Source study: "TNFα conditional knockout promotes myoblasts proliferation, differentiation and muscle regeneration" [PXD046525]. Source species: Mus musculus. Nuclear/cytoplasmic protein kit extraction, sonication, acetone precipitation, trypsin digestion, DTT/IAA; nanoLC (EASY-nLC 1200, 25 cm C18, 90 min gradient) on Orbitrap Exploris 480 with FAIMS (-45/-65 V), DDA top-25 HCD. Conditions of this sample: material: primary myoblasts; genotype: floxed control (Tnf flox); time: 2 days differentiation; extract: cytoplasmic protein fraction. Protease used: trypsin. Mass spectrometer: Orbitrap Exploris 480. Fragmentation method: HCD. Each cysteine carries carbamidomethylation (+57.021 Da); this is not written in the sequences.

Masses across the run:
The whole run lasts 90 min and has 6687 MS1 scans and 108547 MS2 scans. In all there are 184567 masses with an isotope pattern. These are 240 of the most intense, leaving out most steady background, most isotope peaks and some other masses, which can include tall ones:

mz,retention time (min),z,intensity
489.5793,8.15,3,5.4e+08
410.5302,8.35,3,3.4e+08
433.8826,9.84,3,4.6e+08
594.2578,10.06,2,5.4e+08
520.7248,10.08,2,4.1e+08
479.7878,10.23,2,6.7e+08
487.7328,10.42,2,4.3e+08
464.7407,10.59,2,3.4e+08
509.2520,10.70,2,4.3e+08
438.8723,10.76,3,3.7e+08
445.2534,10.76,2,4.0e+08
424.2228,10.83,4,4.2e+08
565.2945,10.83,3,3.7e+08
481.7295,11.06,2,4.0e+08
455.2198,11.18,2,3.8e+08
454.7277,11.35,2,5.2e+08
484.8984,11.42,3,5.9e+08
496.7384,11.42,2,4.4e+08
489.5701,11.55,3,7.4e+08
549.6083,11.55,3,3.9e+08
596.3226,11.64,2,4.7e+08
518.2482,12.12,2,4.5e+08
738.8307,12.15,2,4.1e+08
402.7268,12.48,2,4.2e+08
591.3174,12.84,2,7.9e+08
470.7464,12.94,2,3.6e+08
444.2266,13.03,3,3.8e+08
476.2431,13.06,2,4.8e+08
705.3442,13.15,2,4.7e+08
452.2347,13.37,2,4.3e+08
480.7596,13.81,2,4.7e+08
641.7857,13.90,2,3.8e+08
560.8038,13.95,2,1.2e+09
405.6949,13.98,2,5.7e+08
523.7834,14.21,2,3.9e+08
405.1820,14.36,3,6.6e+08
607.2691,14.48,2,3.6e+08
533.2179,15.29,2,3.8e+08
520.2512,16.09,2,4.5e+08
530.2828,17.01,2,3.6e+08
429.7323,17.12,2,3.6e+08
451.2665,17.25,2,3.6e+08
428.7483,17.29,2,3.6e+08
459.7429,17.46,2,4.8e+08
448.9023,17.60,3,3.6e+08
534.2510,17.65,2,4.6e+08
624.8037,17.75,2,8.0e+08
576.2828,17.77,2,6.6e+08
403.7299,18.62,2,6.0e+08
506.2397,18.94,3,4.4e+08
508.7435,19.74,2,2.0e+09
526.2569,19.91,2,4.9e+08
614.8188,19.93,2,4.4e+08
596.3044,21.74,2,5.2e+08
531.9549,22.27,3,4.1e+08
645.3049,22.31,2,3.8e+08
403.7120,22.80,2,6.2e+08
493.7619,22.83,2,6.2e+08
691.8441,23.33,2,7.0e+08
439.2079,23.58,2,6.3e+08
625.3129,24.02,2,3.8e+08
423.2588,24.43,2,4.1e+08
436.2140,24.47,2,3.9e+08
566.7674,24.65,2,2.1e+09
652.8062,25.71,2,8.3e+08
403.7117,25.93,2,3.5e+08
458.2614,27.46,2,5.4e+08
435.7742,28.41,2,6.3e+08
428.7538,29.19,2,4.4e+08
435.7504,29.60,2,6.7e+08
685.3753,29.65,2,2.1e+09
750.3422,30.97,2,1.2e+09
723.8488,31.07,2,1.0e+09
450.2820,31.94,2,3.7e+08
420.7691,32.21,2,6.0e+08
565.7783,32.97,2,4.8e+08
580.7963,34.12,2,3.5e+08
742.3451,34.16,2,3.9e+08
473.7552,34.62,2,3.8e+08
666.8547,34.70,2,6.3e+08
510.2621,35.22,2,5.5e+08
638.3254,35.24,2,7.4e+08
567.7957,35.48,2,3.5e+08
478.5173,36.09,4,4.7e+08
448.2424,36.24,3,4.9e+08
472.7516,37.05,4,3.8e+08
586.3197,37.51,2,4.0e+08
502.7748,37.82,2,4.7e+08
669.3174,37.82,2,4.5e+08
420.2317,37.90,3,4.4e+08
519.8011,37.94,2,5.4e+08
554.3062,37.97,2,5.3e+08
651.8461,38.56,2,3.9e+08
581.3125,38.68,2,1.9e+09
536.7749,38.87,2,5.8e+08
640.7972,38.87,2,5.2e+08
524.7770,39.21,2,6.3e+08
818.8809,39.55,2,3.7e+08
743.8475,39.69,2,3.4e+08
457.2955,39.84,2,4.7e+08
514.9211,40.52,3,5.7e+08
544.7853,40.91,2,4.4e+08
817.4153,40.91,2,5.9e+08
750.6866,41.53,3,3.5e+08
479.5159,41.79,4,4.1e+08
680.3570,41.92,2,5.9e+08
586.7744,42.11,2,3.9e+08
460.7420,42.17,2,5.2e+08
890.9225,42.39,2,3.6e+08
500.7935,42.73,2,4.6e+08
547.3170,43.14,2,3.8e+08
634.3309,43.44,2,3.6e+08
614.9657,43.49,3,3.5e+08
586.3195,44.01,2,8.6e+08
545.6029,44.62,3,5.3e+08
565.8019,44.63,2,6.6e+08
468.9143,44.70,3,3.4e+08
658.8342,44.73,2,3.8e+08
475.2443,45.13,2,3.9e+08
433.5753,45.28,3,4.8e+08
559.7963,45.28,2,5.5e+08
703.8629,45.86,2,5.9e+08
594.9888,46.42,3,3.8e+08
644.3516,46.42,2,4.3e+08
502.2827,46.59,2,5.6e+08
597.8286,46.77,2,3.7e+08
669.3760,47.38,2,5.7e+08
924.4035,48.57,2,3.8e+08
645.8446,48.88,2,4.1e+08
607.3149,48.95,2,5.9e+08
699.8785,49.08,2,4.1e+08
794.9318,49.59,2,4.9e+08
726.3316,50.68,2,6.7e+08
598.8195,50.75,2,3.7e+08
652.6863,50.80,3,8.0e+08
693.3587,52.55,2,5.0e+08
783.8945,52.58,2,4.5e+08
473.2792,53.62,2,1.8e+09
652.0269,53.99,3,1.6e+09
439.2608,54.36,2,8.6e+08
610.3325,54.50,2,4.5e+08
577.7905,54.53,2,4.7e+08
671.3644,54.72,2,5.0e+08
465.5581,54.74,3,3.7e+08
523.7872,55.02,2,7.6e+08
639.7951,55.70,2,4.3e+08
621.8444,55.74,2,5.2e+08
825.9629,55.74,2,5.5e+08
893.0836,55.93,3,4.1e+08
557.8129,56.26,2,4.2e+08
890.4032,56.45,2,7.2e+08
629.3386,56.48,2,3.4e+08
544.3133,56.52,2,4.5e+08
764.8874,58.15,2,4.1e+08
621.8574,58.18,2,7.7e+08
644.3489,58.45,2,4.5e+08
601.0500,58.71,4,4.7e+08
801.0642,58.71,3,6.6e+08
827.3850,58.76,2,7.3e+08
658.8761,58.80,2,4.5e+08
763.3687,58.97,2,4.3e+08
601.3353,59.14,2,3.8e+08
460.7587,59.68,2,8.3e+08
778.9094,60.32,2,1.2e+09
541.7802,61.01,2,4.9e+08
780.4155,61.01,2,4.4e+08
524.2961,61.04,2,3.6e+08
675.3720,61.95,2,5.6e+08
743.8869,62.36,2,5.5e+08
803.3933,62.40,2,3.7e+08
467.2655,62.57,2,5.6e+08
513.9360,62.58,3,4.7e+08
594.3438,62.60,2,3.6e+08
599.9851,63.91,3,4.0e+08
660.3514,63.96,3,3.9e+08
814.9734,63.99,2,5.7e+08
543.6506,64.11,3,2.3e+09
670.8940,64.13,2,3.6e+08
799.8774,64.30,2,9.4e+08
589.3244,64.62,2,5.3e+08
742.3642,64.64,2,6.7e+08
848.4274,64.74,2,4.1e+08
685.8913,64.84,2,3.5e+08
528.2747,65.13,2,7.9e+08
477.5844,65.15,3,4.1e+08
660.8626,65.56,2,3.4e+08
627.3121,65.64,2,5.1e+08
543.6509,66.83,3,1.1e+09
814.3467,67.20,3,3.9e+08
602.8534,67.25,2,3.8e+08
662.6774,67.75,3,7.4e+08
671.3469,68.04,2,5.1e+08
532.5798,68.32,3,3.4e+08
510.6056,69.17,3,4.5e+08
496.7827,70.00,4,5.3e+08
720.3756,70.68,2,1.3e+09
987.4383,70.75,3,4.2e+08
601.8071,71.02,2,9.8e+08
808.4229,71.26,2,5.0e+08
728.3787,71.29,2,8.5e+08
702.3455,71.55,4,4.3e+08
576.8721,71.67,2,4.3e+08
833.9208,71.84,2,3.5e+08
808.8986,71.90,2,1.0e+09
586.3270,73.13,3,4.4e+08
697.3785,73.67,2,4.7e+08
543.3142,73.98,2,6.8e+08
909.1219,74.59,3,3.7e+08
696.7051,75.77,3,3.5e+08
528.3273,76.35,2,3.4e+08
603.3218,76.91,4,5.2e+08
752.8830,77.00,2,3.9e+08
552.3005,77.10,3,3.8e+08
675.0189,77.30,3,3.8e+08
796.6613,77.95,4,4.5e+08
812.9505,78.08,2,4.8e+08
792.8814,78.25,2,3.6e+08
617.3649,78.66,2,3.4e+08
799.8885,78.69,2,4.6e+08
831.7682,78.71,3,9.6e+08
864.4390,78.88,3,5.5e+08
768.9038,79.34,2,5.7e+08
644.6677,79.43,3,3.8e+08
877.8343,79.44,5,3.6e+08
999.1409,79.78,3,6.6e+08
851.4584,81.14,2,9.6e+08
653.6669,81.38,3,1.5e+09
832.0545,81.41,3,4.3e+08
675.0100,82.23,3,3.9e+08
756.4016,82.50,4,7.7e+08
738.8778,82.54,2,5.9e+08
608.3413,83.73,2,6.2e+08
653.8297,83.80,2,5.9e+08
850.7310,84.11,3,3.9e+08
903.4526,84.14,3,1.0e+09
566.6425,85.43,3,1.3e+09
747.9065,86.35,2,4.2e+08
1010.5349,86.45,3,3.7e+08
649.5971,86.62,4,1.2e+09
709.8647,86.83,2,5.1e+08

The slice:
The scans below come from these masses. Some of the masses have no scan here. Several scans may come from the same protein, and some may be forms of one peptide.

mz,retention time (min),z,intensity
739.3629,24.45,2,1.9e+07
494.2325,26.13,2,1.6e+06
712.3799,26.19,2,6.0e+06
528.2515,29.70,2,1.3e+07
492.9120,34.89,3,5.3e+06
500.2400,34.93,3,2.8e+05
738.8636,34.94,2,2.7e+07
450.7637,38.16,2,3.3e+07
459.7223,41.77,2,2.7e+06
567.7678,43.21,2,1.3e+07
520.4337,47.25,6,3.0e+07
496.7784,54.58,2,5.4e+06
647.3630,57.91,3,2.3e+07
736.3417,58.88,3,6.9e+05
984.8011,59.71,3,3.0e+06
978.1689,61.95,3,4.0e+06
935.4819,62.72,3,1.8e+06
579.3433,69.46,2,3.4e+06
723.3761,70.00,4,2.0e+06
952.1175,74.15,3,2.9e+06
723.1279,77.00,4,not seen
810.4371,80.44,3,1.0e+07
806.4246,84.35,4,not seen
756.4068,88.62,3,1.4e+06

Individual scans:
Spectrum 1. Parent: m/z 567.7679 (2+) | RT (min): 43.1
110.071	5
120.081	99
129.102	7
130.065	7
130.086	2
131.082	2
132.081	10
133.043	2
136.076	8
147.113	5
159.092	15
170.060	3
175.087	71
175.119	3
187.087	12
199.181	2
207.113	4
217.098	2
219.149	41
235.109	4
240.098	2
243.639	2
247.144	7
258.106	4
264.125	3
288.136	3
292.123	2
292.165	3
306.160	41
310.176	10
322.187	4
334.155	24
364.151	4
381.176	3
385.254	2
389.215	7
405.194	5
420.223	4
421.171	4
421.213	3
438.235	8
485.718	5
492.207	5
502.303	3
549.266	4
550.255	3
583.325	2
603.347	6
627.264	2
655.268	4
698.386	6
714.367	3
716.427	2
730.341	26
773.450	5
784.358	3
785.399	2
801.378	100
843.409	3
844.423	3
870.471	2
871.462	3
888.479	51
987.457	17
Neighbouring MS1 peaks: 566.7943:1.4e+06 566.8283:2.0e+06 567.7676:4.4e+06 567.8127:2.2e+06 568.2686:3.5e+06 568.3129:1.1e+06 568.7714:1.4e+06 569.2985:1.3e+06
Matched peaks:
* 147.11 = y1 +K
* 310.18 = y2 +Y
* 438.24 = y3 +Q
* 730.34 = y5 +YE
* 801.38 = y6 +A
* 987.46 = y7 +W
* 334.16 = b2 +FW
* 405.19 = b3 +A
* 129.10 = y1-H2O
* 130.09 = y1-NH3
* 292.17 = y2-H2O
* 420.22 = y3-H2O
* 549.27 = y4-H2O
* 784.36 = y6-NH3
* 485.72 = y7-NH3²⁺
* 306.16 = a2
* 207.11 = internal-AY-CO
* 235.11 = internal-AY
* 240.10 = internal-EQ-H2O
* 258.11 = internal-EQ
* 364.15 = internal-AYE
* 421.17 = internal-YEQ
* 492.21 = internal-AYEQ
* 120.08 = imm(F)
* 136.08 = imm(Y)
* 159.09 = imm(W)
Likeliest peptide: FWAYEQYK - 0.99
Source protein: Mitochondrial adenyl nucleotide antiporter SLC25A24 (Slc25a24, Q8BMD8)

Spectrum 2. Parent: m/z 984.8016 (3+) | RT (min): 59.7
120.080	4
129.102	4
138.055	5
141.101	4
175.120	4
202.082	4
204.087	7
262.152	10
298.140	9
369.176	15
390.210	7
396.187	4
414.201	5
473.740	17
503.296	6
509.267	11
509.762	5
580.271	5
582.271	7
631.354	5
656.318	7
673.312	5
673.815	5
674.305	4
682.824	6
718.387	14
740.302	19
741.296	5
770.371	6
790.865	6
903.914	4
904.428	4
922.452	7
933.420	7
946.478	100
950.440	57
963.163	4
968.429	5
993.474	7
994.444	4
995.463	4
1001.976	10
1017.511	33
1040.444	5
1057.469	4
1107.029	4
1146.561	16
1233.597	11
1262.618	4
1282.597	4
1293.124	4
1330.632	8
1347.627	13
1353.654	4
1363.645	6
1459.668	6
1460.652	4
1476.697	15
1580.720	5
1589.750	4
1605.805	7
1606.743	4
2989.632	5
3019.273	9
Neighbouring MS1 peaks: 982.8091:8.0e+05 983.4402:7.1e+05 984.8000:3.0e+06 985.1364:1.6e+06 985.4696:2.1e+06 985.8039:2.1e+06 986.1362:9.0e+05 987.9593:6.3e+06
Matched peaks:
* 175.12 = y1 +R
* 262.15 = y2 +S
* 390.21 = y3 +Q
* 503.30 = y4 +L
* 631.35 = y5 +Q
* 718.39 = y6 +S
* 946.48 = y8 +PM
* 473.74 = y8²⁺
* 1017.51 = y9 +A
* 509.27 = y9²⁺
* 1146.56 = y10 +E
* 1233.60 = y11 +S
* 1347.63 = y12 +N
* 1589.75 = y14 +LE
* 1001.98 = y18²⁺
* 1107.03 = y20²⁺ +PL
* 298.14 = b3 +PAE
* 369.18 = b4 +A
* 580.27 = b6 +PN
* 740.30 = b7 +C
* 950.44 = b9 +PL
* 1363.65 = b13
* 1476.70 = b14 +L
* 1330.63 = y12-NH3
* 993.47 = y18-NH3²⁺
* 933.42 = b9-NH3
* 1459.67 = b14-NH3
* 141.10 = a2
* 202.08 = internal-NS
* 414.20 = internal-PSQT
* 582.27 = internal-PNCPL
Likeliest peptide: PAEAPNCPLPSQTLENSEAPMSQLQSR - 0.99
Source protein: Septin-9 (Septin9, Q80UG5)

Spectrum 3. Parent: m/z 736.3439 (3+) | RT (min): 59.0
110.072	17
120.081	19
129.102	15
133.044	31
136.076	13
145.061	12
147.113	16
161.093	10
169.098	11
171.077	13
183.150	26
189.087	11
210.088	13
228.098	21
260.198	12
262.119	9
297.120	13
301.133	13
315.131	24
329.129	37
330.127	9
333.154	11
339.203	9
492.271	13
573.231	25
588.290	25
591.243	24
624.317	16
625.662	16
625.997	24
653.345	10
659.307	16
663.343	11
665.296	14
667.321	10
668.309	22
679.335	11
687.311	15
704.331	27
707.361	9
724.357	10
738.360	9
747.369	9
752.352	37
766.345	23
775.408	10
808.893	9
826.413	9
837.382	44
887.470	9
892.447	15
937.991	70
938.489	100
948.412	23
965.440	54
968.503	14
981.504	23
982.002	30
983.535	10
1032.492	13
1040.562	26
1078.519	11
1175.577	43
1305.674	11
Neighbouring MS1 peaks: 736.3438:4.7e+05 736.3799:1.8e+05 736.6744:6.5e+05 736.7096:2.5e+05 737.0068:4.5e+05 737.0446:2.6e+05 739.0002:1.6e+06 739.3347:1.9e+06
Matched peaks:
* 147.11 = y1 +K
* 665.30 = y6
* 333.15 = y6²⁺
* 766.35 = y7 +T
* 837.38 = y8 +A
* 965.44 = y9 +Q
* 1078.52 = y10 +I
* 1175.58 = y11 +P
* 588.29 = y11²⁺
* 668.31 = y12²⁺ +C
* 752.35 = y14²⁺ +PA
* 808.89 = y15²⁺ +L
* 591.24 = b5
* 704.33 = b6 +L
* 129.10 = y1-H2O
* 948.41 = y9-NH3
* 659.31 = y12-H2O²⁺
* 573.23 = b5-H2O
* 687.31 = b6-NH3
* 329.13 = internal-PAC
* 339.20 = internal-PIQ
* 667.32 = internal-PACPIQ
* 120.08 = imm(F)
* 133.04 = imm(C(cam))
Likeliest peptide: EEFNALPACPIQATCEAASK - 0.99
Source protein: Receptor-type tyrosine-protein phosphatase alpha (Ptpra, P18052)

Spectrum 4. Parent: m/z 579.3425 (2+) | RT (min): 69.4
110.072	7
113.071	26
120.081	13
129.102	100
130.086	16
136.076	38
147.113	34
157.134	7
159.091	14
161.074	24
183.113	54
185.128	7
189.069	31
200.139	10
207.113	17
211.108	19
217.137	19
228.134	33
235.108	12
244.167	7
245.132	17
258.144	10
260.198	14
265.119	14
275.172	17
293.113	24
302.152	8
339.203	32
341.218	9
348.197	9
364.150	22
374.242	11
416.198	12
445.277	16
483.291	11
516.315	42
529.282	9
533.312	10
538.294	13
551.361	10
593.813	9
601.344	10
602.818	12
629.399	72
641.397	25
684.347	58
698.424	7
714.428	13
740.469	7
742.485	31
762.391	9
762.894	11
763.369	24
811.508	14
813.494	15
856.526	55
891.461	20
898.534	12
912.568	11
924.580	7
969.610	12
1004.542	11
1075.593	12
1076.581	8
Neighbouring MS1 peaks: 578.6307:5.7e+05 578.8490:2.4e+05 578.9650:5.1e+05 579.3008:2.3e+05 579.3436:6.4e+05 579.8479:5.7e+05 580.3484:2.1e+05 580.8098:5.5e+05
Matched peaks:
* 147.11 = y1 +K
* 275.17 = y2 +Q
* 374.24 = y3 +V
* 445.28 = y4 +A
* 516.32 = y5 +A
* 629.40 = y6 +I
* 742.49 = y7 +I
* 856.53 = y8 +N
* 969.61 = y9 +I
* 189.07 = b2 +GM
* 302.15 = b3 +I
* 416.20 = b4 +N
* 529.28 = b5 +I
* 129.10 = y1-H2O
* 130.09 = y1-NH3
* 258.14 = y2-NH3
* 161.07 = a2
* 341.22 = internal-INI
Likeliest peptide: GMINIIAAVQK - 0.99
Source protein: Receptor-type tyrosine-protein phosphatase alpha (Ptpra, P18052)

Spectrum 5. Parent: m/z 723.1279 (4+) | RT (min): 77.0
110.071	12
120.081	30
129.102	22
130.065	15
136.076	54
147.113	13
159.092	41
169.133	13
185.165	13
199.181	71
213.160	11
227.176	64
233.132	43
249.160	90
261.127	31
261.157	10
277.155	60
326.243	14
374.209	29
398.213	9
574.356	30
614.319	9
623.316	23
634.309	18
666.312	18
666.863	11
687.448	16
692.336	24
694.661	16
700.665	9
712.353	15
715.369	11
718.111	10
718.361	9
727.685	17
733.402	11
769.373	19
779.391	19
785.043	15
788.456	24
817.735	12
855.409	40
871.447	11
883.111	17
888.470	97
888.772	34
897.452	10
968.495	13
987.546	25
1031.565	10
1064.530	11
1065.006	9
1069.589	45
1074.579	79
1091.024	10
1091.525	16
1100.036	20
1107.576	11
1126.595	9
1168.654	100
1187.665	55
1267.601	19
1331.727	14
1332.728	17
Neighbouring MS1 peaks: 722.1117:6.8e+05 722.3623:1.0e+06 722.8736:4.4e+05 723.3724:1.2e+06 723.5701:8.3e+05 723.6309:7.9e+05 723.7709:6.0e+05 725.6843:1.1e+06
Matched peaks:
* 147.11 = y1 +K
* 261.16 = y2 +N
* 398.21 = y3 +H
* 666.31 = y5 +HM
* 779.39 = y6 +I
* 1107.58 = y9 +TNI
* 1267.60 = y10 +C
* 634.31 = y10²⁺
* 712.35 = y12²⁺ +GV
* 769.37 = y13²⁺ +N
* 817.74 = y21³⁺
* 855.41 = y22³⁺ +L
* 227.18 = b2 +IL
* 326.24 = b3 +V
* 129.10 = y1-H2O
* 1074.58 = b10-H2O
* 199.18 = a2
* 110.07 = imm(H)
* 120.08 = imm(F)
Likeliest peptide: ILVLVSHSQDFLNGVCTNIIHMHNK - 0.99
Source protein: ATP-binding cassette sub-family F member 2 (Abcf2, Q99LE6)

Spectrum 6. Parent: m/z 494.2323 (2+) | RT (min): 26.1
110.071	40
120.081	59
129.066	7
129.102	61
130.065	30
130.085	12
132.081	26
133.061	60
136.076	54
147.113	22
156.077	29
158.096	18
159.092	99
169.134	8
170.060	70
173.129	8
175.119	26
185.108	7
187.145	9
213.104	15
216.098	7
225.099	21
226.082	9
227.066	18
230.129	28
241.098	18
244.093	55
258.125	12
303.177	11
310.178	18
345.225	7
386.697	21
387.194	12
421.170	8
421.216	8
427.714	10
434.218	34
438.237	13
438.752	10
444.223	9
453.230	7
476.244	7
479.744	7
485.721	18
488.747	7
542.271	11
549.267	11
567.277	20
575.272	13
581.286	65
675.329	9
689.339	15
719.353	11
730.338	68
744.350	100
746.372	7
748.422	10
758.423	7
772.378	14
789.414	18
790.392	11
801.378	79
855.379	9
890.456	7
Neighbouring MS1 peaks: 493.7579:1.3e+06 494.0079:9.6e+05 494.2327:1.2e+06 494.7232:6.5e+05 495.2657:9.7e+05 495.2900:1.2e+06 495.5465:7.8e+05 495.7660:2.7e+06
Compared with scan 1, this peptide measures about 147.07 Da lighter. Shared peaks include that scan's y1, y2, y3, y5 and y6. Shifted by that mass: scan 1's b3 to 258.13 (b2 here).
Matched peaks:
* 147.11 = y1 +K
* 310.18 = y2 +Y
* 438.24 = y3 +Q
* 567.28 = y4 +E
* 730.34 = y5 +Y
* 801.38 = y6 +A
* 258.13 = b2 +WA
* 129.10 = y1-H2O
* 130.09 = y1-NH3
* 421.22 = y3-NH3
* 549.27 = y4-H2O
* 230.13 = a2
* 485.72 = prec-NH3²⁺
* 421.17 = internal-YEQ
* 136.08 = imm(Y)
* 159.09 = imm(W)
Likeliest peptide: WAYEQYK - 0.99
Source protein: Mitochondrial adenyl nucleotide antiporter SLC25A24 (Slc25a24, Q8BMD8)

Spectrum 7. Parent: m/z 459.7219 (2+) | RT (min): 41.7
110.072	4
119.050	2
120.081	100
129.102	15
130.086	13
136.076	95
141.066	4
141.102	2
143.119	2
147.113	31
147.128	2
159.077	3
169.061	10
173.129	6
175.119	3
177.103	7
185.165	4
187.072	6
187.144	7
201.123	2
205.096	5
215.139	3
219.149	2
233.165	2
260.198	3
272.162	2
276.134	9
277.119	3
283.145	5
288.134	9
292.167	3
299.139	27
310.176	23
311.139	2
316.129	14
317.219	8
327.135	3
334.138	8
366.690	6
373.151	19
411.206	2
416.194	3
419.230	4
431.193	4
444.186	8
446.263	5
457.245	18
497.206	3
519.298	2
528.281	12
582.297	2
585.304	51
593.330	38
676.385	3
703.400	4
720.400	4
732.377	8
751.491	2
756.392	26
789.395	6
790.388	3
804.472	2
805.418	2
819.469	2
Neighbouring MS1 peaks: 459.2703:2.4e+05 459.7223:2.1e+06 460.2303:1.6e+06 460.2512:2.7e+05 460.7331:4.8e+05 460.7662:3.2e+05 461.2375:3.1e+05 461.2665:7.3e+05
Matched peaks:
* 147.11 = y1 +K
* 310.18 = y2 +Y
* 457.25 = y3 +F
* 528.28 = y4 +A
* 585.30 = y5 +G
* 732.38 = y6 +F
* 366.69 = y6²⁺
* 789.40 = y7 +G
* 187.07 = b2 +EG
* 334.14 = b3 +F
* 129.10 = y1-H2O
* 130.09 = y1-NH3
* 292.17 = y2-H2O
* 169.06 = b2-H2O
* 316.13 = b3-H2O
* 373.15 = b4-H2O
* 444.19 = b5-H2O
* 159.08 = a2
* 177.10 = internal-GF-CO
* 205.10 = internal-GF
* 276.13 = internal-FGA
* 283.15 = internal-FY-CO
* 311.14 = internal-FY
* 120.08 = imm(F)
* 136.08 = imm(Y)
Likeliest peptide: EGFGAFYK - 0.99
Source protein: Mitochondrial adenyl nucleotide antiporter SLC25A24 (Slc25a24, Q8BMD8)

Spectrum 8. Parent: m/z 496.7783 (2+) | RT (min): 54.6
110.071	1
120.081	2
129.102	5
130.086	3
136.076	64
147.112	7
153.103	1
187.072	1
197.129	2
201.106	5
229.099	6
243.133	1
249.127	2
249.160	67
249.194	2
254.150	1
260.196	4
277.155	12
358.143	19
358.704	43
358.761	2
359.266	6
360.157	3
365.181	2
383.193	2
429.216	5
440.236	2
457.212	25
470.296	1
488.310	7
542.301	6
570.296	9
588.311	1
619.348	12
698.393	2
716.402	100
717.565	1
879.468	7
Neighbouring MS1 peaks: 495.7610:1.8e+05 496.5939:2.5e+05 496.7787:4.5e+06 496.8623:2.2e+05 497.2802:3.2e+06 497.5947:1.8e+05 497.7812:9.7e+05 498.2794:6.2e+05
Matched peaks:
* 147.11 = y1 +K
* 260.20 = y2 +L
* 359.27 = y3 +V
* 488.31 = y4 +E
* 619.35 = y5 +M
* 716.40 = y6 +P
* 358.70 = y6²⁺
* 879.47 = y7 +Y
* 440.24 = y7²⁺
* 277.16 = b2 +IY
* 129.10 = y1-H2O
* 130.09 = y1-NH3
* 470.30 = y4-H2O
* 698.39 = y6-H2O
* 249.16 = a2
* 201.11 = internal-PM-CO
* 229.10 = internal-PM
* 358.14 = internal-PME
* 360.16 = internal-MEV
* 457.21 = internal-PMEV
* 570.30 = internal-PMEVL
* 136.08 = imm(Y)
Likeliest peptide: IYPMEVLK - 0.99
Source protein: Mitochondrial adenyl nucleotide antiporter SLC25A24 (Slc25a24, Q8BMD8) (or a close relative)

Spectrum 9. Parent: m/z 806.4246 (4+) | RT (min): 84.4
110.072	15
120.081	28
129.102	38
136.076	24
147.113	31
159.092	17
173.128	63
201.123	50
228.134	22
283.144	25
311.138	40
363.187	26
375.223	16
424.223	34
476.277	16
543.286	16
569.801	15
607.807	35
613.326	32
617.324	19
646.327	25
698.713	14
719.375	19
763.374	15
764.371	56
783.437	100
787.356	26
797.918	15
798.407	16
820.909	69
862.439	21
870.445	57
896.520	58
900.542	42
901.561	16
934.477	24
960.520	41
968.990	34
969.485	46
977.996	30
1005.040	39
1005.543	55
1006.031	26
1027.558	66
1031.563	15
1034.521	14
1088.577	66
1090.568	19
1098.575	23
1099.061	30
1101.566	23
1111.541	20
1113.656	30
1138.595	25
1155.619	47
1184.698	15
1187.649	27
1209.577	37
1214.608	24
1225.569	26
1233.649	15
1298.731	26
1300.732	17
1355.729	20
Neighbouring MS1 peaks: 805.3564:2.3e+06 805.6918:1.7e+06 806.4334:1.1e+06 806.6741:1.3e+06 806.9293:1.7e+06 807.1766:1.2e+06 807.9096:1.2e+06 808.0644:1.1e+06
Matched peaks:
* 147.11 = y1 +K
* 363.19 = y3 +SE
* 476.28 = y4 +I
* 613.33 = y5 +H
* 783.44 = y7 +GL
* 896.52 = y8 +L
* 1027.56 = y9 +M
* 1155.62 = y10 +Q
* 1355.73 = y12 +SL
* 1005.04 = y18²⁺
* 201.12 = b2 +SL
* 787.36 = b7
* 543.29 = b10²⁺ +GKI
* 1214.61 = b11 +E
* 607.81 = b11²⁺
* 764.37 = b14²⁺ +PSE
* 820.91 = b15²⁺ +I
* 870.45 = b16²⁺ +V
* 934.48 = b17²⁺ +Q
* 978.00 = b18²⁺ +S
* 1034.52 = b19²⁺ +L
* 1098.58 = b20²⁺ +Q
* 129.10 = y1-H2O
* 1138.60 = y10-NH3
* 569.80 = y10-NH3²⁺
* 968.99 = b18-H2O²⁺
* 969.49 = b18-NH3²⁺
* 173.13 = a2
* 228.13 = internal-VQ
* 110.07 = imm(H)
* 1005.54 = y18²⁺ isotope
Likeliest peptide: SLDKNNDGKIEPSEIVQSLQMLGLHISEK - 0.99
Source protein: Mitochondrial adenyl nucleotide antiporter SLC25A24 (Slc25a24, Q8BMD8)

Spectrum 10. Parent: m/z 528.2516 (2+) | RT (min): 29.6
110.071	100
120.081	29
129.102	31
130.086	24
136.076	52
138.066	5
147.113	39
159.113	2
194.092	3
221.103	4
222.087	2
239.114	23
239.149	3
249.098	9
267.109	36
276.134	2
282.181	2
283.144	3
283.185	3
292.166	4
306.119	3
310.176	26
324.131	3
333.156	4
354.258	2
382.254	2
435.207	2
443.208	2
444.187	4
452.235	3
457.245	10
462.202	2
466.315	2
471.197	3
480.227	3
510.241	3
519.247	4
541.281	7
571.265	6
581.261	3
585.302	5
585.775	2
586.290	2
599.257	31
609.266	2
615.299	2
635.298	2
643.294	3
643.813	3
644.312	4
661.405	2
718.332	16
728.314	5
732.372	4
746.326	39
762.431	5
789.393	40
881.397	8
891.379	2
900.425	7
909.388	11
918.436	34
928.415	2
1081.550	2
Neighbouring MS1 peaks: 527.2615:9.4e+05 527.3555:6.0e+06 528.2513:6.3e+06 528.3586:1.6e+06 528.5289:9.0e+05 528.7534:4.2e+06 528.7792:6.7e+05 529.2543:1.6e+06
Relative to scan 7, the neutral mass is about 137.06 Da heavier. Shared peaks include that scan's y1, y2, y3, y5, y6 and y7. Moved by the same mass: scan 7's b2 to 324.13 (b3 here), b3 to 471.20 (b4 here).
Matched peaks:
* 147.11 = y1 +K
* 310.18 = y2 +Y
* 457.25 = y3 +F
* 585.30 = y5 +GA
* 732.37 = y6 +F
* 789.39 = y7 +G
* 918.44 = y8 +E
* 267.11 = b2 +HE
* 324.13 = b3 +G
* 471.20 = b4 +F
* 599.26 = b6 +GA
* 746.33 = b7 +F
* 909.39 = b8 +Y
* 129.10 = y1-H2O
* 130.09 = y1-NH3
* 292.17 = y2-H2O
* 900.43 = y8-H2O
* 249.10 = b2-H2O
* 306.12 = b3-H2O
* 728.31 = b7-H2O
* 891.38 = b8-H2O
* 239.11 = a2
* 571.27 = a6
* 718.33 = a7
* 881.40 = a8
* 519.25 = prec-H2O²⁺
* 276.13 = internal-FGA
* 333.16 = internal-GFGA
* 110.07 = imm(H)
* 120.08 = imm(F)
* 136.08 = imm(Y)
Likeliest peptide: HEGFGAFYK - 0.99
Source protein: Mitochondrial adenyl nucleotide antiporter SLC25A24 (Slc25a24, Q8BMD8)

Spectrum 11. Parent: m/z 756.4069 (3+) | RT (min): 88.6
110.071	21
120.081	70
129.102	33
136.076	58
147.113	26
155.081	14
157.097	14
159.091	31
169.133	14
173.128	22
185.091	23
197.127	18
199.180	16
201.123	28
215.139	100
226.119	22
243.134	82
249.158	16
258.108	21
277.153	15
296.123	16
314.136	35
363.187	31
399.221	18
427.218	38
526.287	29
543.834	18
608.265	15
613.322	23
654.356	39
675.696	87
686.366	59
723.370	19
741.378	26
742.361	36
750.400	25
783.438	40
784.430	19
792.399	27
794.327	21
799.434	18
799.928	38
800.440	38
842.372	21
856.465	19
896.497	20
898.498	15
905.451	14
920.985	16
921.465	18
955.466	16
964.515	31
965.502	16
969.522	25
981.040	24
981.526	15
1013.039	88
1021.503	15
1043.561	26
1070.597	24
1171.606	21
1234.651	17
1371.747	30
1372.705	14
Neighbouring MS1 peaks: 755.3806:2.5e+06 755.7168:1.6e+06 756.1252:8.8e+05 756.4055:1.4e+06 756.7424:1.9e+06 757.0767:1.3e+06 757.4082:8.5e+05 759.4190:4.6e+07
Compared with scan 9, this peptide measures about 955.47 Da lighter. Recurring here: that scan's y1, y3, y5 and y7.
Matched peaks:
* 147.11 = y1 +K
* 363.19 = y3 +SE
* 613.32 = y5 +HI
* 783.44 = y7 +GL
* 1043.56 = y9 +M(ox)L
* 1171.61 = y10 +Q
* 1371.75 = y12 +SL
* 686.37 = y12²⁺
* 750.40 = y13²⁺ +Q
* 799.93 = y14²⁺ +V
* 856.47 = y15²⁺ +I
* 920.99 = y16²⁺ +E
* 964.52 = y17²⁺ +S
* 1013.04 = y18²⁺ +P
* 675.70 = y18³⁺
* 243.13 = b2 +IE
* 427.22 = b4 +PS
* 129.10 = y1-H2O
* 741.38 = y13-H2O²⁺
* 981.04 = y18-CH4SO²⁺
* 965.50 = b9-H2O
* 215.14 = a2
* 399.22 = a4
* 157.10 = internal-PS-CO
* 173.13 = internal-SL-CO
* 185.09 = internal-PS
* 201.12 = internal-SL
* 296.12 = internal-EPS-H2O
* 314.14 = internal-EPS
* 526.29 = internal-PSEIV
* 110.07 = imm(H)
Likeliest peptide: IEPSEIVQSLQM(ox)LGLHISEK - 0.99
Source protein: Mitochondrial adenyl nucleotide antiporter SLC25A24 (Slc25a24, Q8BMD8)

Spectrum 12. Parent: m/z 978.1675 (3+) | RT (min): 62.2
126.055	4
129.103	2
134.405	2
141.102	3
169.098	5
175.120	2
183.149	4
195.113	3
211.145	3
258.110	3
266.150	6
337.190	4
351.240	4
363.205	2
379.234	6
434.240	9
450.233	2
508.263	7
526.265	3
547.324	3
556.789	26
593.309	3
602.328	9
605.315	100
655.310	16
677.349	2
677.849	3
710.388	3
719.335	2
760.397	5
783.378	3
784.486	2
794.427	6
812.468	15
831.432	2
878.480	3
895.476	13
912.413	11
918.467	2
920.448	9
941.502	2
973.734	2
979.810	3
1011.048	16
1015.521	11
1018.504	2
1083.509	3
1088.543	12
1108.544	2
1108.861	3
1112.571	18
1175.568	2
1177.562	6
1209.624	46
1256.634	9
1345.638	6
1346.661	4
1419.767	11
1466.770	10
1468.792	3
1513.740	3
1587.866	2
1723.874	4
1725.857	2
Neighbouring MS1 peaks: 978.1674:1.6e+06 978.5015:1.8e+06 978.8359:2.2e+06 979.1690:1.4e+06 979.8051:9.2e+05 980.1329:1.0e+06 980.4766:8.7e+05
Matched peaks:
* 175.12 = y1 +R
* 760.40 = y7
* 831.43 = y8 +A
* 918.47 = y9 +S
* 1015.52 = y10 +P
* 508.26 = y10²⁺
* 1112.57 = y11 +P
* 556.79 = y11²⁺
* 1209.62 = y12 +P
* 605.32 = y12²⁺
* 1419.77 = y14 +PL
* 710.39 = y14²⁺
* 1587.87 = y16 +PA
* 794.43 = y16²⁺
* 878.48 = y18²⁺ +PA
* 1011.05 = y21²⁺ +PPA
* 258.11 = b2 +EQ
* 783.38 = b7
* 912.41 = b8 +E
* 1177.56 = b11 +PPA
* 1345.64 = b13 +PA
* 1513.74 = b15 +PA
* 1723.87 = b17 +PL
* 141.10 = internal-PA-CO
* 169.10 = internal-PA
* 183.15 = internal-PL-CO
* 195.11 = internal-PP
* 211.15 = internal-PL
* 266.15 = internal-PPA
* 337.19 = internal-PAPA
* 363.21 = internal-PPPA
* 379.23 = internal-PAPL
* 434.24 = internal-PPAPA
* 450.23 = internal-PPPSA
* 526.27 = internal-PPPAY
* 547.32 = internal-PAPAPL
* 655.31 = internal-PPPAYE
Likeliest peptide: EQPPPAYEPPAPAPAPLPPPSAPSVQSSR - 0.90
Source protein: a variant or close relative of Secretory carrier-associated membrane protein 3 (Scamp3, O35609)

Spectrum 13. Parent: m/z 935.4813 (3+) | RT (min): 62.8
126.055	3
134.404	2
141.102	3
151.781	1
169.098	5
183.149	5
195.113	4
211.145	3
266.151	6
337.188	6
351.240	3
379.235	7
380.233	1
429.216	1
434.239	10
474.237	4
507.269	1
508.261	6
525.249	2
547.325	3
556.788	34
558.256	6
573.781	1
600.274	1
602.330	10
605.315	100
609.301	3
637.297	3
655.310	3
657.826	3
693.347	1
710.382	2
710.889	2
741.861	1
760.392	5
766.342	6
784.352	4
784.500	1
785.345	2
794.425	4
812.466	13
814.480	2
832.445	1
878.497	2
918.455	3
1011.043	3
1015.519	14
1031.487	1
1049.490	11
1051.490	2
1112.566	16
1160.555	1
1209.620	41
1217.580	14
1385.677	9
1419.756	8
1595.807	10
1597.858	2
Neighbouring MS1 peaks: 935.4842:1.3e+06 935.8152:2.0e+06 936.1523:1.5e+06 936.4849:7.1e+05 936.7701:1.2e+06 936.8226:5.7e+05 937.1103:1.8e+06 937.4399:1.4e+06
Matched peaks:
* 760.39 = y7
* 918.46 = y9 +SA
* 1015.52 = y10 +P
* 508.26 = y10²⁺
* 1112.57 = y11 +P
* 556.79 = y11²⁺
* 1209.62 = y12 +P
* 605.32 = y12²⁺
* 1419.76 = y14 +PL
* 710.38 = y14²⁺
* 794.43 = y16²⁺ +PA
* 1011.04 = y21²⁺
* 655.31 = b6
* 784.35 = b7 +E
* 1049.49 = b10 +PPA
* 1217.58 = b12 +PA
* 1385.68 = b14 +PA
* 1595.81 = b16 +PL
* 474.24 = b5-H2O
* 637.30 = b6-H2O
* 766.34 = b7-H2O
* 1031.49 = b10-H2O
* 141.10 = internal-PA-CO
* 169.10 = internal-PA
* 183.15 = internal-PL-CO
* 195.11 = internal-PP
* 211.15 = internal-PL
* 266.15 = internal-PPA
* 337.19 = internal-PAPA
* 379.24 = internal-PAPL
* 434.24 = internal-PPAPA
* 547.33 = internal-PAPAPL
* 558.26 = internal-PPAYE
* 710.89 = y14²⁺ isotope
Likeliest peptide: EPPPAYEPPAPAPAPLPPPSAPSVQSSR - 0.90
Source protein: Secretory carrier-associated membrane protein 3 (Scamp3, O35609)

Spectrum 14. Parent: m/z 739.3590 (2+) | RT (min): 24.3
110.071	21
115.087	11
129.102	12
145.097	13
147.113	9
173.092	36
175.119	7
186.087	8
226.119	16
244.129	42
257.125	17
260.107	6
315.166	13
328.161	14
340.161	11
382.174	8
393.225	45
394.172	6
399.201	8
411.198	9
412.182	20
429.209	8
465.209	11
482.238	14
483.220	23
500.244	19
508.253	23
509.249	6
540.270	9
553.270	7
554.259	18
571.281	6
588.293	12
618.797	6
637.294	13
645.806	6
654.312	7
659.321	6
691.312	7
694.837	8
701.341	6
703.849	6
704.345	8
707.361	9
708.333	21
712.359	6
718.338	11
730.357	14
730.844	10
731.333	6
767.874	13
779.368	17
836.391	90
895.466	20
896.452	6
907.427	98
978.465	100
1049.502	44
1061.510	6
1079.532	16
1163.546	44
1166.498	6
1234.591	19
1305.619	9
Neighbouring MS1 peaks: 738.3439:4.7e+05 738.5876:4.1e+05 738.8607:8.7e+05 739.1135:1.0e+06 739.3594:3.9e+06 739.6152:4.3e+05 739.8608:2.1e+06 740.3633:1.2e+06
Matched peaks:
* 175.12 = y1 +R
* 393.23 = y3 +AF
* 508.25 = y4 +N(deam)
* 637.29 = y5 +E
* 708.33 = y6 +A
* 779.37 = y7 +A
* 836.39 = y8 +G
* 907.43 = y9 +A
* 978.47 = y10 +A
* 1049.50 = y11 +A
* 1163.55 = y12 +N
* 1234.59 = y13 +A
* 1305.62 = y14 +A
* 173.09 = b2 +TA
* 244.13 = b3 +A
* 315.17 = b4 +A
* 429.21 = b5 +N
* 500.24 = b6 +A
* 571.28 = b7 +A
* 226.12 = b3-H2O
* 411.20 = b5-H2O
* 412.18 = b5-NH3
* 482.24 = b6-H2O
* 483.22 = b6-NH3
* 553.27 = b7-H2O
* 554.26 = b7-NH3
* 145.10 = a2
* 730.36 = prec-H2O²⁺
* 730.84 = prec-NH3²⁺
* 186.09 = internal-AN
* 257.13 = internal-AAN
* 328.16 = internal-AAAN
Likeliest peptide: TAAANAAAGAAEN(deam)AFR - 0.99
Source protein: Secretory carrier-associated membrane protein 3 (Scamp3, O35609)

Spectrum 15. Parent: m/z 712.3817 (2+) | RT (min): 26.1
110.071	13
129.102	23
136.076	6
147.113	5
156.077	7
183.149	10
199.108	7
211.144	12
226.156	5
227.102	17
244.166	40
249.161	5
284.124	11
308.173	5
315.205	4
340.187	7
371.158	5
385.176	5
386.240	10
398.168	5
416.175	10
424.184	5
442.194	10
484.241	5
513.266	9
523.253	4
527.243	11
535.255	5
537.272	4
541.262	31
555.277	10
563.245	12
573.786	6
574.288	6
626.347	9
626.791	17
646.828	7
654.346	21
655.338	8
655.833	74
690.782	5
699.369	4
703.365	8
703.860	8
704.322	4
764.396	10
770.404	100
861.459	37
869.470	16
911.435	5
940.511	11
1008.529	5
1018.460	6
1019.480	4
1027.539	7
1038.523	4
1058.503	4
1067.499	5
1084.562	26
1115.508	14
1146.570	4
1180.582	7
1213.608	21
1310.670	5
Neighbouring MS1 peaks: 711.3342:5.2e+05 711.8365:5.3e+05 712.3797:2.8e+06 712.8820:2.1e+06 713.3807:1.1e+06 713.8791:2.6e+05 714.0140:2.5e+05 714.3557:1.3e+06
Matched peaks:
* 147.11 = y1 +K
* 244.17 = y2 +P
* 315.21 = y3 +A
* 386.24 = y4 +A
* 770.40 = y8
* 869.47 = y9 +V
* 940.51 = y10 +A
* 1027.54 = y11 +S
* 1084.56 = y12 +G
* 1213.61 = y13 +E
* 1310.67 = y14 +P
* 655.83 = y14²⁺
* 211.14 = b2 +IP
* 340.19 = b3 +E
* 484.24 = b5 +GS
* 555.28 = b6 +A
* 654.35 = b7 +V
* 1180.58 = b13
* 129.10 = y1-H2O
* 226.16 = y2-H2O
* 655.34 = y7-H2O
* 646.83 = y14-H2O²⁺
* 537.27 = b6-H2O
* 183.15 = a2
* 626.35 = a7
* 703.37 = prec-H2O²⁺
* 703.86 = prec-NH3²⁺
* 199.11 = internal-PE-CO
* 227.10 = internal-PE
* 284.12 = internal-PEG
* 371.16 = internal-PEGS
* 442.19 = internal-PEGSA
* 527.24 = internal-PATDAA
* 541.26 = internal-PEGSAV
Likeliest peptide: IPEGSAVPATDAAPK - 0.90
Source protein: Septin-9 (Septin9, Q80UG5)

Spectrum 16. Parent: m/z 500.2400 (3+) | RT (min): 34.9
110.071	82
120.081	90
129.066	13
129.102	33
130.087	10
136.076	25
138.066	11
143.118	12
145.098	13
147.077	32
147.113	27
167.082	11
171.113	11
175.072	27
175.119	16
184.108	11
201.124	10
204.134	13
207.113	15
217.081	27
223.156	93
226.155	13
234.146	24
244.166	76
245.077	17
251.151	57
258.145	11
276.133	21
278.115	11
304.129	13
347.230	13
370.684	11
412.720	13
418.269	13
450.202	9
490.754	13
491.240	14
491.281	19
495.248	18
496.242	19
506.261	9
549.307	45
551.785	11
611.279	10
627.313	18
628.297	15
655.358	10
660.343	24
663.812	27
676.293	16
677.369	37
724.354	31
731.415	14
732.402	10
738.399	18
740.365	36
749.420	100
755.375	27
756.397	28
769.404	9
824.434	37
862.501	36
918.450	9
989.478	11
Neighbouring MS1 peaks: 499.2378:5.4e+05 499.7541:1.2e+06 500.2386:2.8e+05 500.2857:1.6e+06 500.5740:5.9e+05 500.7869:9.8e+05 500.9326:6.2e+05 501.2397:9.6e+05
Matched peaks:
* 175.12 = y1 +R
* 628.30 = y13²⁺
* 663.81 = y14²⁺ +A
* 145.10 = a2
* 120.08 = imm(F)
Likeliest peptide: TAAANAAAGAAENAFR and a sodium ion in place of a proton (+21.982 Da), position not fixed by the fragments - 0.25; or TVGVFCCGPSSISK - 0.20
Source protein: Secretory carrier-associated membrane protein 3 (Scamp3, O35609), if the peptide is right

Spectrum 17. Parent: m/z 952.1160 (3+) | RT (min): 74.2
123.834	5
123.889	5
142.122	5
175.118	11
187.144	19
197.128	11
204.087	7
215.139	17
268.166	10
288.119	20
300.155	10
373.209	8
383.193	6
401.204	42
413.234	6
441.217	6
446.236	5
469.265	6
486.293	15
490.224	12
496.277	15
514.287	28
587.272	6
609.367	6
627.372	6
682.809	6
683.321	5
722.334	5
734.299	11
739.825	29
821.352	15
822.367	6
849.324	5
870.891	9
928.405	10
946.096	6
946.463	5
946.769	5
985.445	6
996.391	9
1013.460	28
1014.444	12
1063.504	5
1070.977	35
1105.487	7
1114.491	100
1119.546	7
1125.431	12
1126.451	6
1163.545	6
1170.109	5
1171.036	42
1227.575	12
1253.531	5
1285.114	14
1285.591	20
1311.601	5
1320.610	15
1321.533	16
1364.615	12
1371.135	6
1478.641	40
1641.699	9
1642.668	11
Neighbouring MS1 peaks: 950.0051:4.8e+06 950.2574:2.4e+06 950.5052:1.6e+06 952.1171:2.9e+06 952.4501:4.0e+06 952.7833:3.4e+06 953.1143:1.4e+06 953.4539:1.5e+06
Matched peaks:
* 175.12 = y1 +R
* 490.22 = y4 +AED
* 734.30 = y6 +ED
* 849.32 = y7 +D
* 996.39 = y8 +F
* 1125.43 = y9 +E
* 1253.53 = y10 +K
* 1478.64 = y12 +PQ
* 739.83 = y12²⁺
* 1641.70 = y13 +Y
* 821.35 = y13²⁺
* 870.89 = y14²⁺ +V
* 928.41 = y15²⁺ +D
* 1013.46 = y17²⁺ +GI
* 1070.98 = y18²⁺ +N(deam)
* 1114.49 = y19²⁺ +S
* 1171.04 = y20²⁺ +L
* 1227.58 = y21²⁺ +L
* 1320.61 = y23²⁺ +AD
* 1371.14 = y24²⁺ +T
* 215.14 = b2 +IT
* 401.20 = b4 +AD
* 514.29 = b5 +L
* 627.37 = b6 +L
* 1105.49 = y19-H2O²⁺
* 1311.60 = y23-H2O²⁺
* 197.13 = b2-H2O
* 268.17 = b3-H2O
* 383.19 = b4-H2O
* 496.28 = b5-H2O
* 609.37 = b6-H2O
* 187.14 = a2
* 373.21 = a4
* 486.29 = a5
* 946.10 = prec-H2O³⁺
* 288.12 = internal-TAD
* 300.16 = internal-ADL
Likeliest peptide: ITADLLSN(deam)GIDVYPQKEFDEDAEDR - 0.98
Source protein: Septin-9 (Septin9, Q80UG5)

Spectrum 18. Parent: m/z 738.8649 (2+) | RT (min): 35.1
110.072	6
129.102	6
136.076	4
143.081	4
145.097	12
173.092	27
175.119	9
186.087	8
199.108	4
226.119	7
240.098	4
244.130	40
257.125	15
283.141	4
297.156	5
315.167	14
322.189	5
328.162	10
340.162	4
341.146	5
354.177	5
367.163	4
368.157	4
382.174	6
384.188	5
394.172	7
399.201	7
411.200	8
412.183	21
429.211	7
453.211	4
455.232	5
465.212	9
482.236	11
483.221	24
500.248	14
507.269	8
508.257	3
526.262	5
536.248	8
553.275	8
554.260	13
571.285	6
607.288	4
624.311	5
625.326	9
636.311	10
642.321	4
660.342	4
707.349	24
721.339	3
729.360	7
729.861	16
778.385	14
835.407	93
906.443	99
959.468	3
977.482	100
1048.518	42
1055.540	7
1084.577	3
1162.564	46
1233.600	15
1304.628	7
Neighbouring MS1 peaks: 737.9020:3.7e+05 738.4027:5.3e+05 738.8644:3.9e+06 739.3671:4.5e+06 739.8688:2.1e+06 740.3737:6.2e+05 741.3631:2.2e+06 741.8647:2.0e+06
Against scan 14, this peptide measures about 0.99 Da lighter. The peaks in common include that scan's b2, b3, b4, b5, b6, b7 and y1. Moved by the same mass: that scan's y4 to 507.27, y5 to 636.31, y6 to 707.35, y7 to 778.39, y8 to 835.41.
Matched peaks:
* 175.12 = y1 +R
* 322.19 = y2 +F
* 507.27 = y4 +NA
* 636.31 = y5 +E
* 707.35 = y6 +A
* 778.39 = y7 +A
* 835.41 = y8 +G
* 906.44 = y9 +A
* 977.48 = y10 +A
* 1048.52 = y11 +A
* 1162.56 = y12 +N
* 1233.60 = y13 +A
* 1304.63 = y14 +A
* 173.09 = b2 +TA
* 244.13 = b3 +A
* 315.17 = b4 +A
* 429.21 = b5 +N
* 500.25 = b6 +A
* 571.29 = b7 +A
* 642.32 = b8 +A
* 959.47 = y10-H2O
* 226.12 = b3-H2O
* 297.16 = b4-H2O
* 411.20 = b5-H2O
* 412.18 = b5-NH3
* 482.24 = b6-H2O
* 483.22 = b6-NH3
* 553.28 = b7-H2O
* 554.26 = b7-NH3
* 624.31 = b8-H2O
* 145.10 = a2
* 729.86 = prec-H2O²⁺
* 143.08 = internal-AA
* 186.09 = internal-AN
* 257.13 = internal-AAN
* 328.16 = internal-AAAN
Likeliest peptide: TAAANAAAGAAENAFR - 0.99
Source protein: Secretory carrier-associated membrane protein 3 (Scamp3, O35609)

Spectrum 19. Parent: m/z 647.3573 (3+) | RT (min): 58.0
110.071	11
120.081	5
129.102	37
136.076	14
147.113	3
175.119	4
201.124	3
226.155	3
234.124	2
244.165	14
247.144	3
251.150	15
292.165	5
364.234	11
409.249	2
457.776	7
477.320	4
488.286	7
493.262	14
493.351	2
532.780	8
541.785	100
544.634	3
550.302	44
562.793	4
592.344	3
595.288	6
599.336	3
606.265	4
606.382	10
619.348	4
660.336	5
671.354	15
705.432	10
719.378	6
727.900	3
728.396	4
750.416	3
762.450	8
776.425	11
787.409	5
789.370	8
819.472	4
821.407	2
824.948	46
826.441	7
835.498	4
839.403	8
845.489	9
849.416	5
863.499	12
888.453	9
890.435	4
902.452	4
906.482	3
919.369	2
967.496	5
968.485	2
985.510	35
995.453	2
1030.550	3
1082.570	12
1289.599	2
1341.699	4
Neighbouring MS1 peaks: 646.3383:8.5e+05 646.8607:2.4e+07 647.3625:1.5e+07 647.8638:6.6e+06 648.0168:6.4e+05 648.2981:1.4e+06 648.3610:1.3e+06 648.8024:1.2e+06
Matched peaks:
* 175.12 = y1 +R
* 660.34 = y5
* 789.37 = y6 +E
* 902.45 = y7 +L
* 1030.55 = y8 +K
* 1341.70 = y11 +PVD
* 671.35 = y11²⁺
* 727.90 = y12²⁺ +L
* 776.43 = y13²⁺ +P
* 824.95 = y14²⁺ +P
* 550.30 = y14³⁺
* 906.48 = y15²⁺ +Y
* 292.17 = b2 +KY
* 826.44 = b14²⁺
* 719.38 = y12-NH3²⁺
* 619.35 = internal-PPLPVD
* 136.08 = imm(Y)
* 728.40 = y12²⁺ isotope
Likeliest peptide: KYPPLPVDKLEEEINR - 0.99
Source protein: Receptor-type tyrosine-protein phosphatase alpha (Ptpra, P18052)

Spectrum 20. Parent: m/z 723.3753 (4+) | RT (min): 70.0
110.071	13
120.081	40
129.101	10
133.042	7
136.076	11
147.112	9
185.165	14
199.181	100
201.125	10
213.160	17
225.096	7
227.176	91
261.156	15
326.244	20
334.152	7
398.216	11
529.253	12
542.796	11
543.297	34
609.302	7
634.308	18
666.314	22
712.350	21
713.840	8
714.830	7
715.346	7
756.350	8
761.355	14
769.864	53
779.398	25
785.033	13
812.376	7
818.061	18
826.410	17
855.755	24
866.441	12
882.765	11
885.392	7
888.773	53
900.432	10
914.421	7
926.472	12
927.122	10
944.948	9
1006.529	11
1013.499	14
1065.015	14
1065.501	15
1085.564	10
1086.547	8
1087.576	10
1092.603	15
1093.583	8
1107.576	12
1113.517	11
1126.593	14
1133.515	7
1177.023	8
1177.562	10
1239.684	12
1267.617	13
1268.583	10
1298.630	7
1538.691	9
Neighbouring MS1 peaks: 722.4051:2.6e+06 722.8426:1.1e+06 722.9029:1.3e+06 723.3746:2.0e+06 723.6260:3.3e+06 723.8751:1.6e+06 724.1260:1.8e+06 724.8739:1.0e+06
Compared with scan 5, this peptide measures about 0.99 Da heavier. Shared peaks include scan 5's y2, y3, y5, y6, y9, y10, y10²⁺ and y12²⁺. Shifted by that mass, divided by the ion's charge: scan 5's y13²⁺ to 769.86, y21³⁺ to 818.06, y22³⁺ to 855.76.
Matched peaks:
* 147.11 = y1 +K
* 261.16 = y2 +N
* 398.22 = y3 +H
* 529.25 = y4 +M
* 666.31 = y5 +H
* 779.40 = y6 +I
* 1006.53 = y8 +NI
* 1107.58 = y9 +T
* 1267.62 = y10 +C
* 634.31 = y10²⁺
* 712.35 = y12²⁺ +GV
* 1538.69 = y13 +N(deam)
* 769.86 = y13²⁺
* 826.41 = y14²⁺ +L
* 1065.02 = y18²⁺
* 1133.52 = y19²⁺ +H
* 1177.02 = y20²⁺ +S
* 785.03 = y20³⁺
* 818.06 = y21³⁺ +V
* 855.76 = y22³⁺ +L
* 888.77 = y23³⁺ +V
* 926.47 = y24³⁺ +L
* 227.18 = b2 +IL
* 326.24 = b3 +V
* 1092.60 = b10
* 1239.68 = b11 +F
* 129.10 = y1-H2O
* 761.36 = y13-NH3²⁺
* 199.18 = a2
* 185.17 = internal-LV-CO
* 213.16 = internal-LV
* 225.10 = internal-SH
* 110.07 = imm(H)
* 120.08 = imm(F)
* 133.04 = imm(C(cam))
Likeliest peptide: ILVLVSHSQDFLN(deam)GVCTNIIHMHNK - 0.99
Source protein: ATP-binding cassette sub-family F member 2 (Abcf2, Q99LE6)

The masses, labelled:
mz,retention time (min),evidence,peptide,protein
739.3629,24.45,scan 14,TAAANAAAGAAEN(deam)AFR,Scamp3
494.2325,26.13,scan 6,WAYEQYK,Slc25a24
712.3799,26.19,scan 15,IPEGSAVPATDAAPK,Septin9
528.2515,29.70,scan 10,HEGFGAFYK,Slc25a24
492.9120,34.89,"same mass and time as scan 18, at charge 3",TAAANAAAGAAENAFR,Scamp3
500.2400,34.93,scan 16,"TAAANAAAGAAENAFR and a sodium ion in place of a proton (+21.982 Da), position not fixed by the fragments (only a guess)","Scamp3, if the peptide is right"
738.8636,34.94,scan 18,TAAANAAAGAAENAFR,Scamp3
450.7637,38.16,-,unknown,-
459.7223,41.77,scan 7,EGFGAFYK,Slc25a24
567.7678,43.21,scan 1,FWAYEQYK,Slc25a24
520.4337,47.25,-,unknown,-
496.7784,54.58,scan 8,IYPMEVLK,Slc25a24 (or a close relative)
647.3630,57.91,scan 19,KYPPLPVDKLEEEINR,Ptpra
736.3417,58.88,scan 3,EEFNALPACPIQATCEAASK,Ptpra
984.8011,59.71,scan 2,PAEAPNCPLPSQTLENSEAPMSQLQSR,Septin9
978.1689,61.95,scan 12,EQPPPAYEPPAPAPAPLPPPSAPSVQSSR,a variant or close relative of Scamp3
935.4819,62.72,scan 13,EPPPAYEPPAPAPAPLPPPSAPSVQSSR,Scamp3
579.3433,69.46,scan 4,GMINIIAAVQK,Ptpra
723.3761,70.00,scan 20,ILVLVSHSQDFLN(deam)GVCTNIIHMHNK,Abcf2
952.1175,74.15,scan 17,ITADLLSN(deam)GIDVYPQKEFDEDAEDR,Septin9
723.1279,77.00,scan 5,ILVLVSHSQDFLNGVCTNIIHMHNK,Abcf2
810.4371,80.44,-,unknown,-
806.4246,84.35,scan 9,SLDKNNDGKIEPSEIVQSLQMLGLHISEK,Slc25a24
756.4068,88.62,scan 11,IEPSEIVQSLQM(ox)LGLHISEK,Slc25a24

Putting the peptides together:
- Scans 1, 6, 7, 8, 9, 10 and 11: 7 peptides of Mitochondrial adenyl nucleotide antiporter SLC25A24 (Slc25a24, Q8BMD8). These scans cover residues 97-125, 267-274, 304-311 and 335-343 of its 475 residues. 1 of the peptides could also come from a close relative.
- Scans 2, 15 and 17: 3 peptides of Septin-9 (Septin9, Q80UG5). These scans cover residues 173-187, 196-222 and 459-483 of its 583 residues.
- Scans 3, 4 and 19: 3 peptides of Receptor-type tyrosine-protein phosphatase alpha (Ptpra, P18052). These scans cover residues 208-223, 234-253 and 735-745 of its 829 residues.
- Scans 12, 13, 14 and 18: 3 peptides of Secretory carrier-associated membrane protein 3 (Scamp3, O35609) or of its close relatives. Scan 16 may belong here too.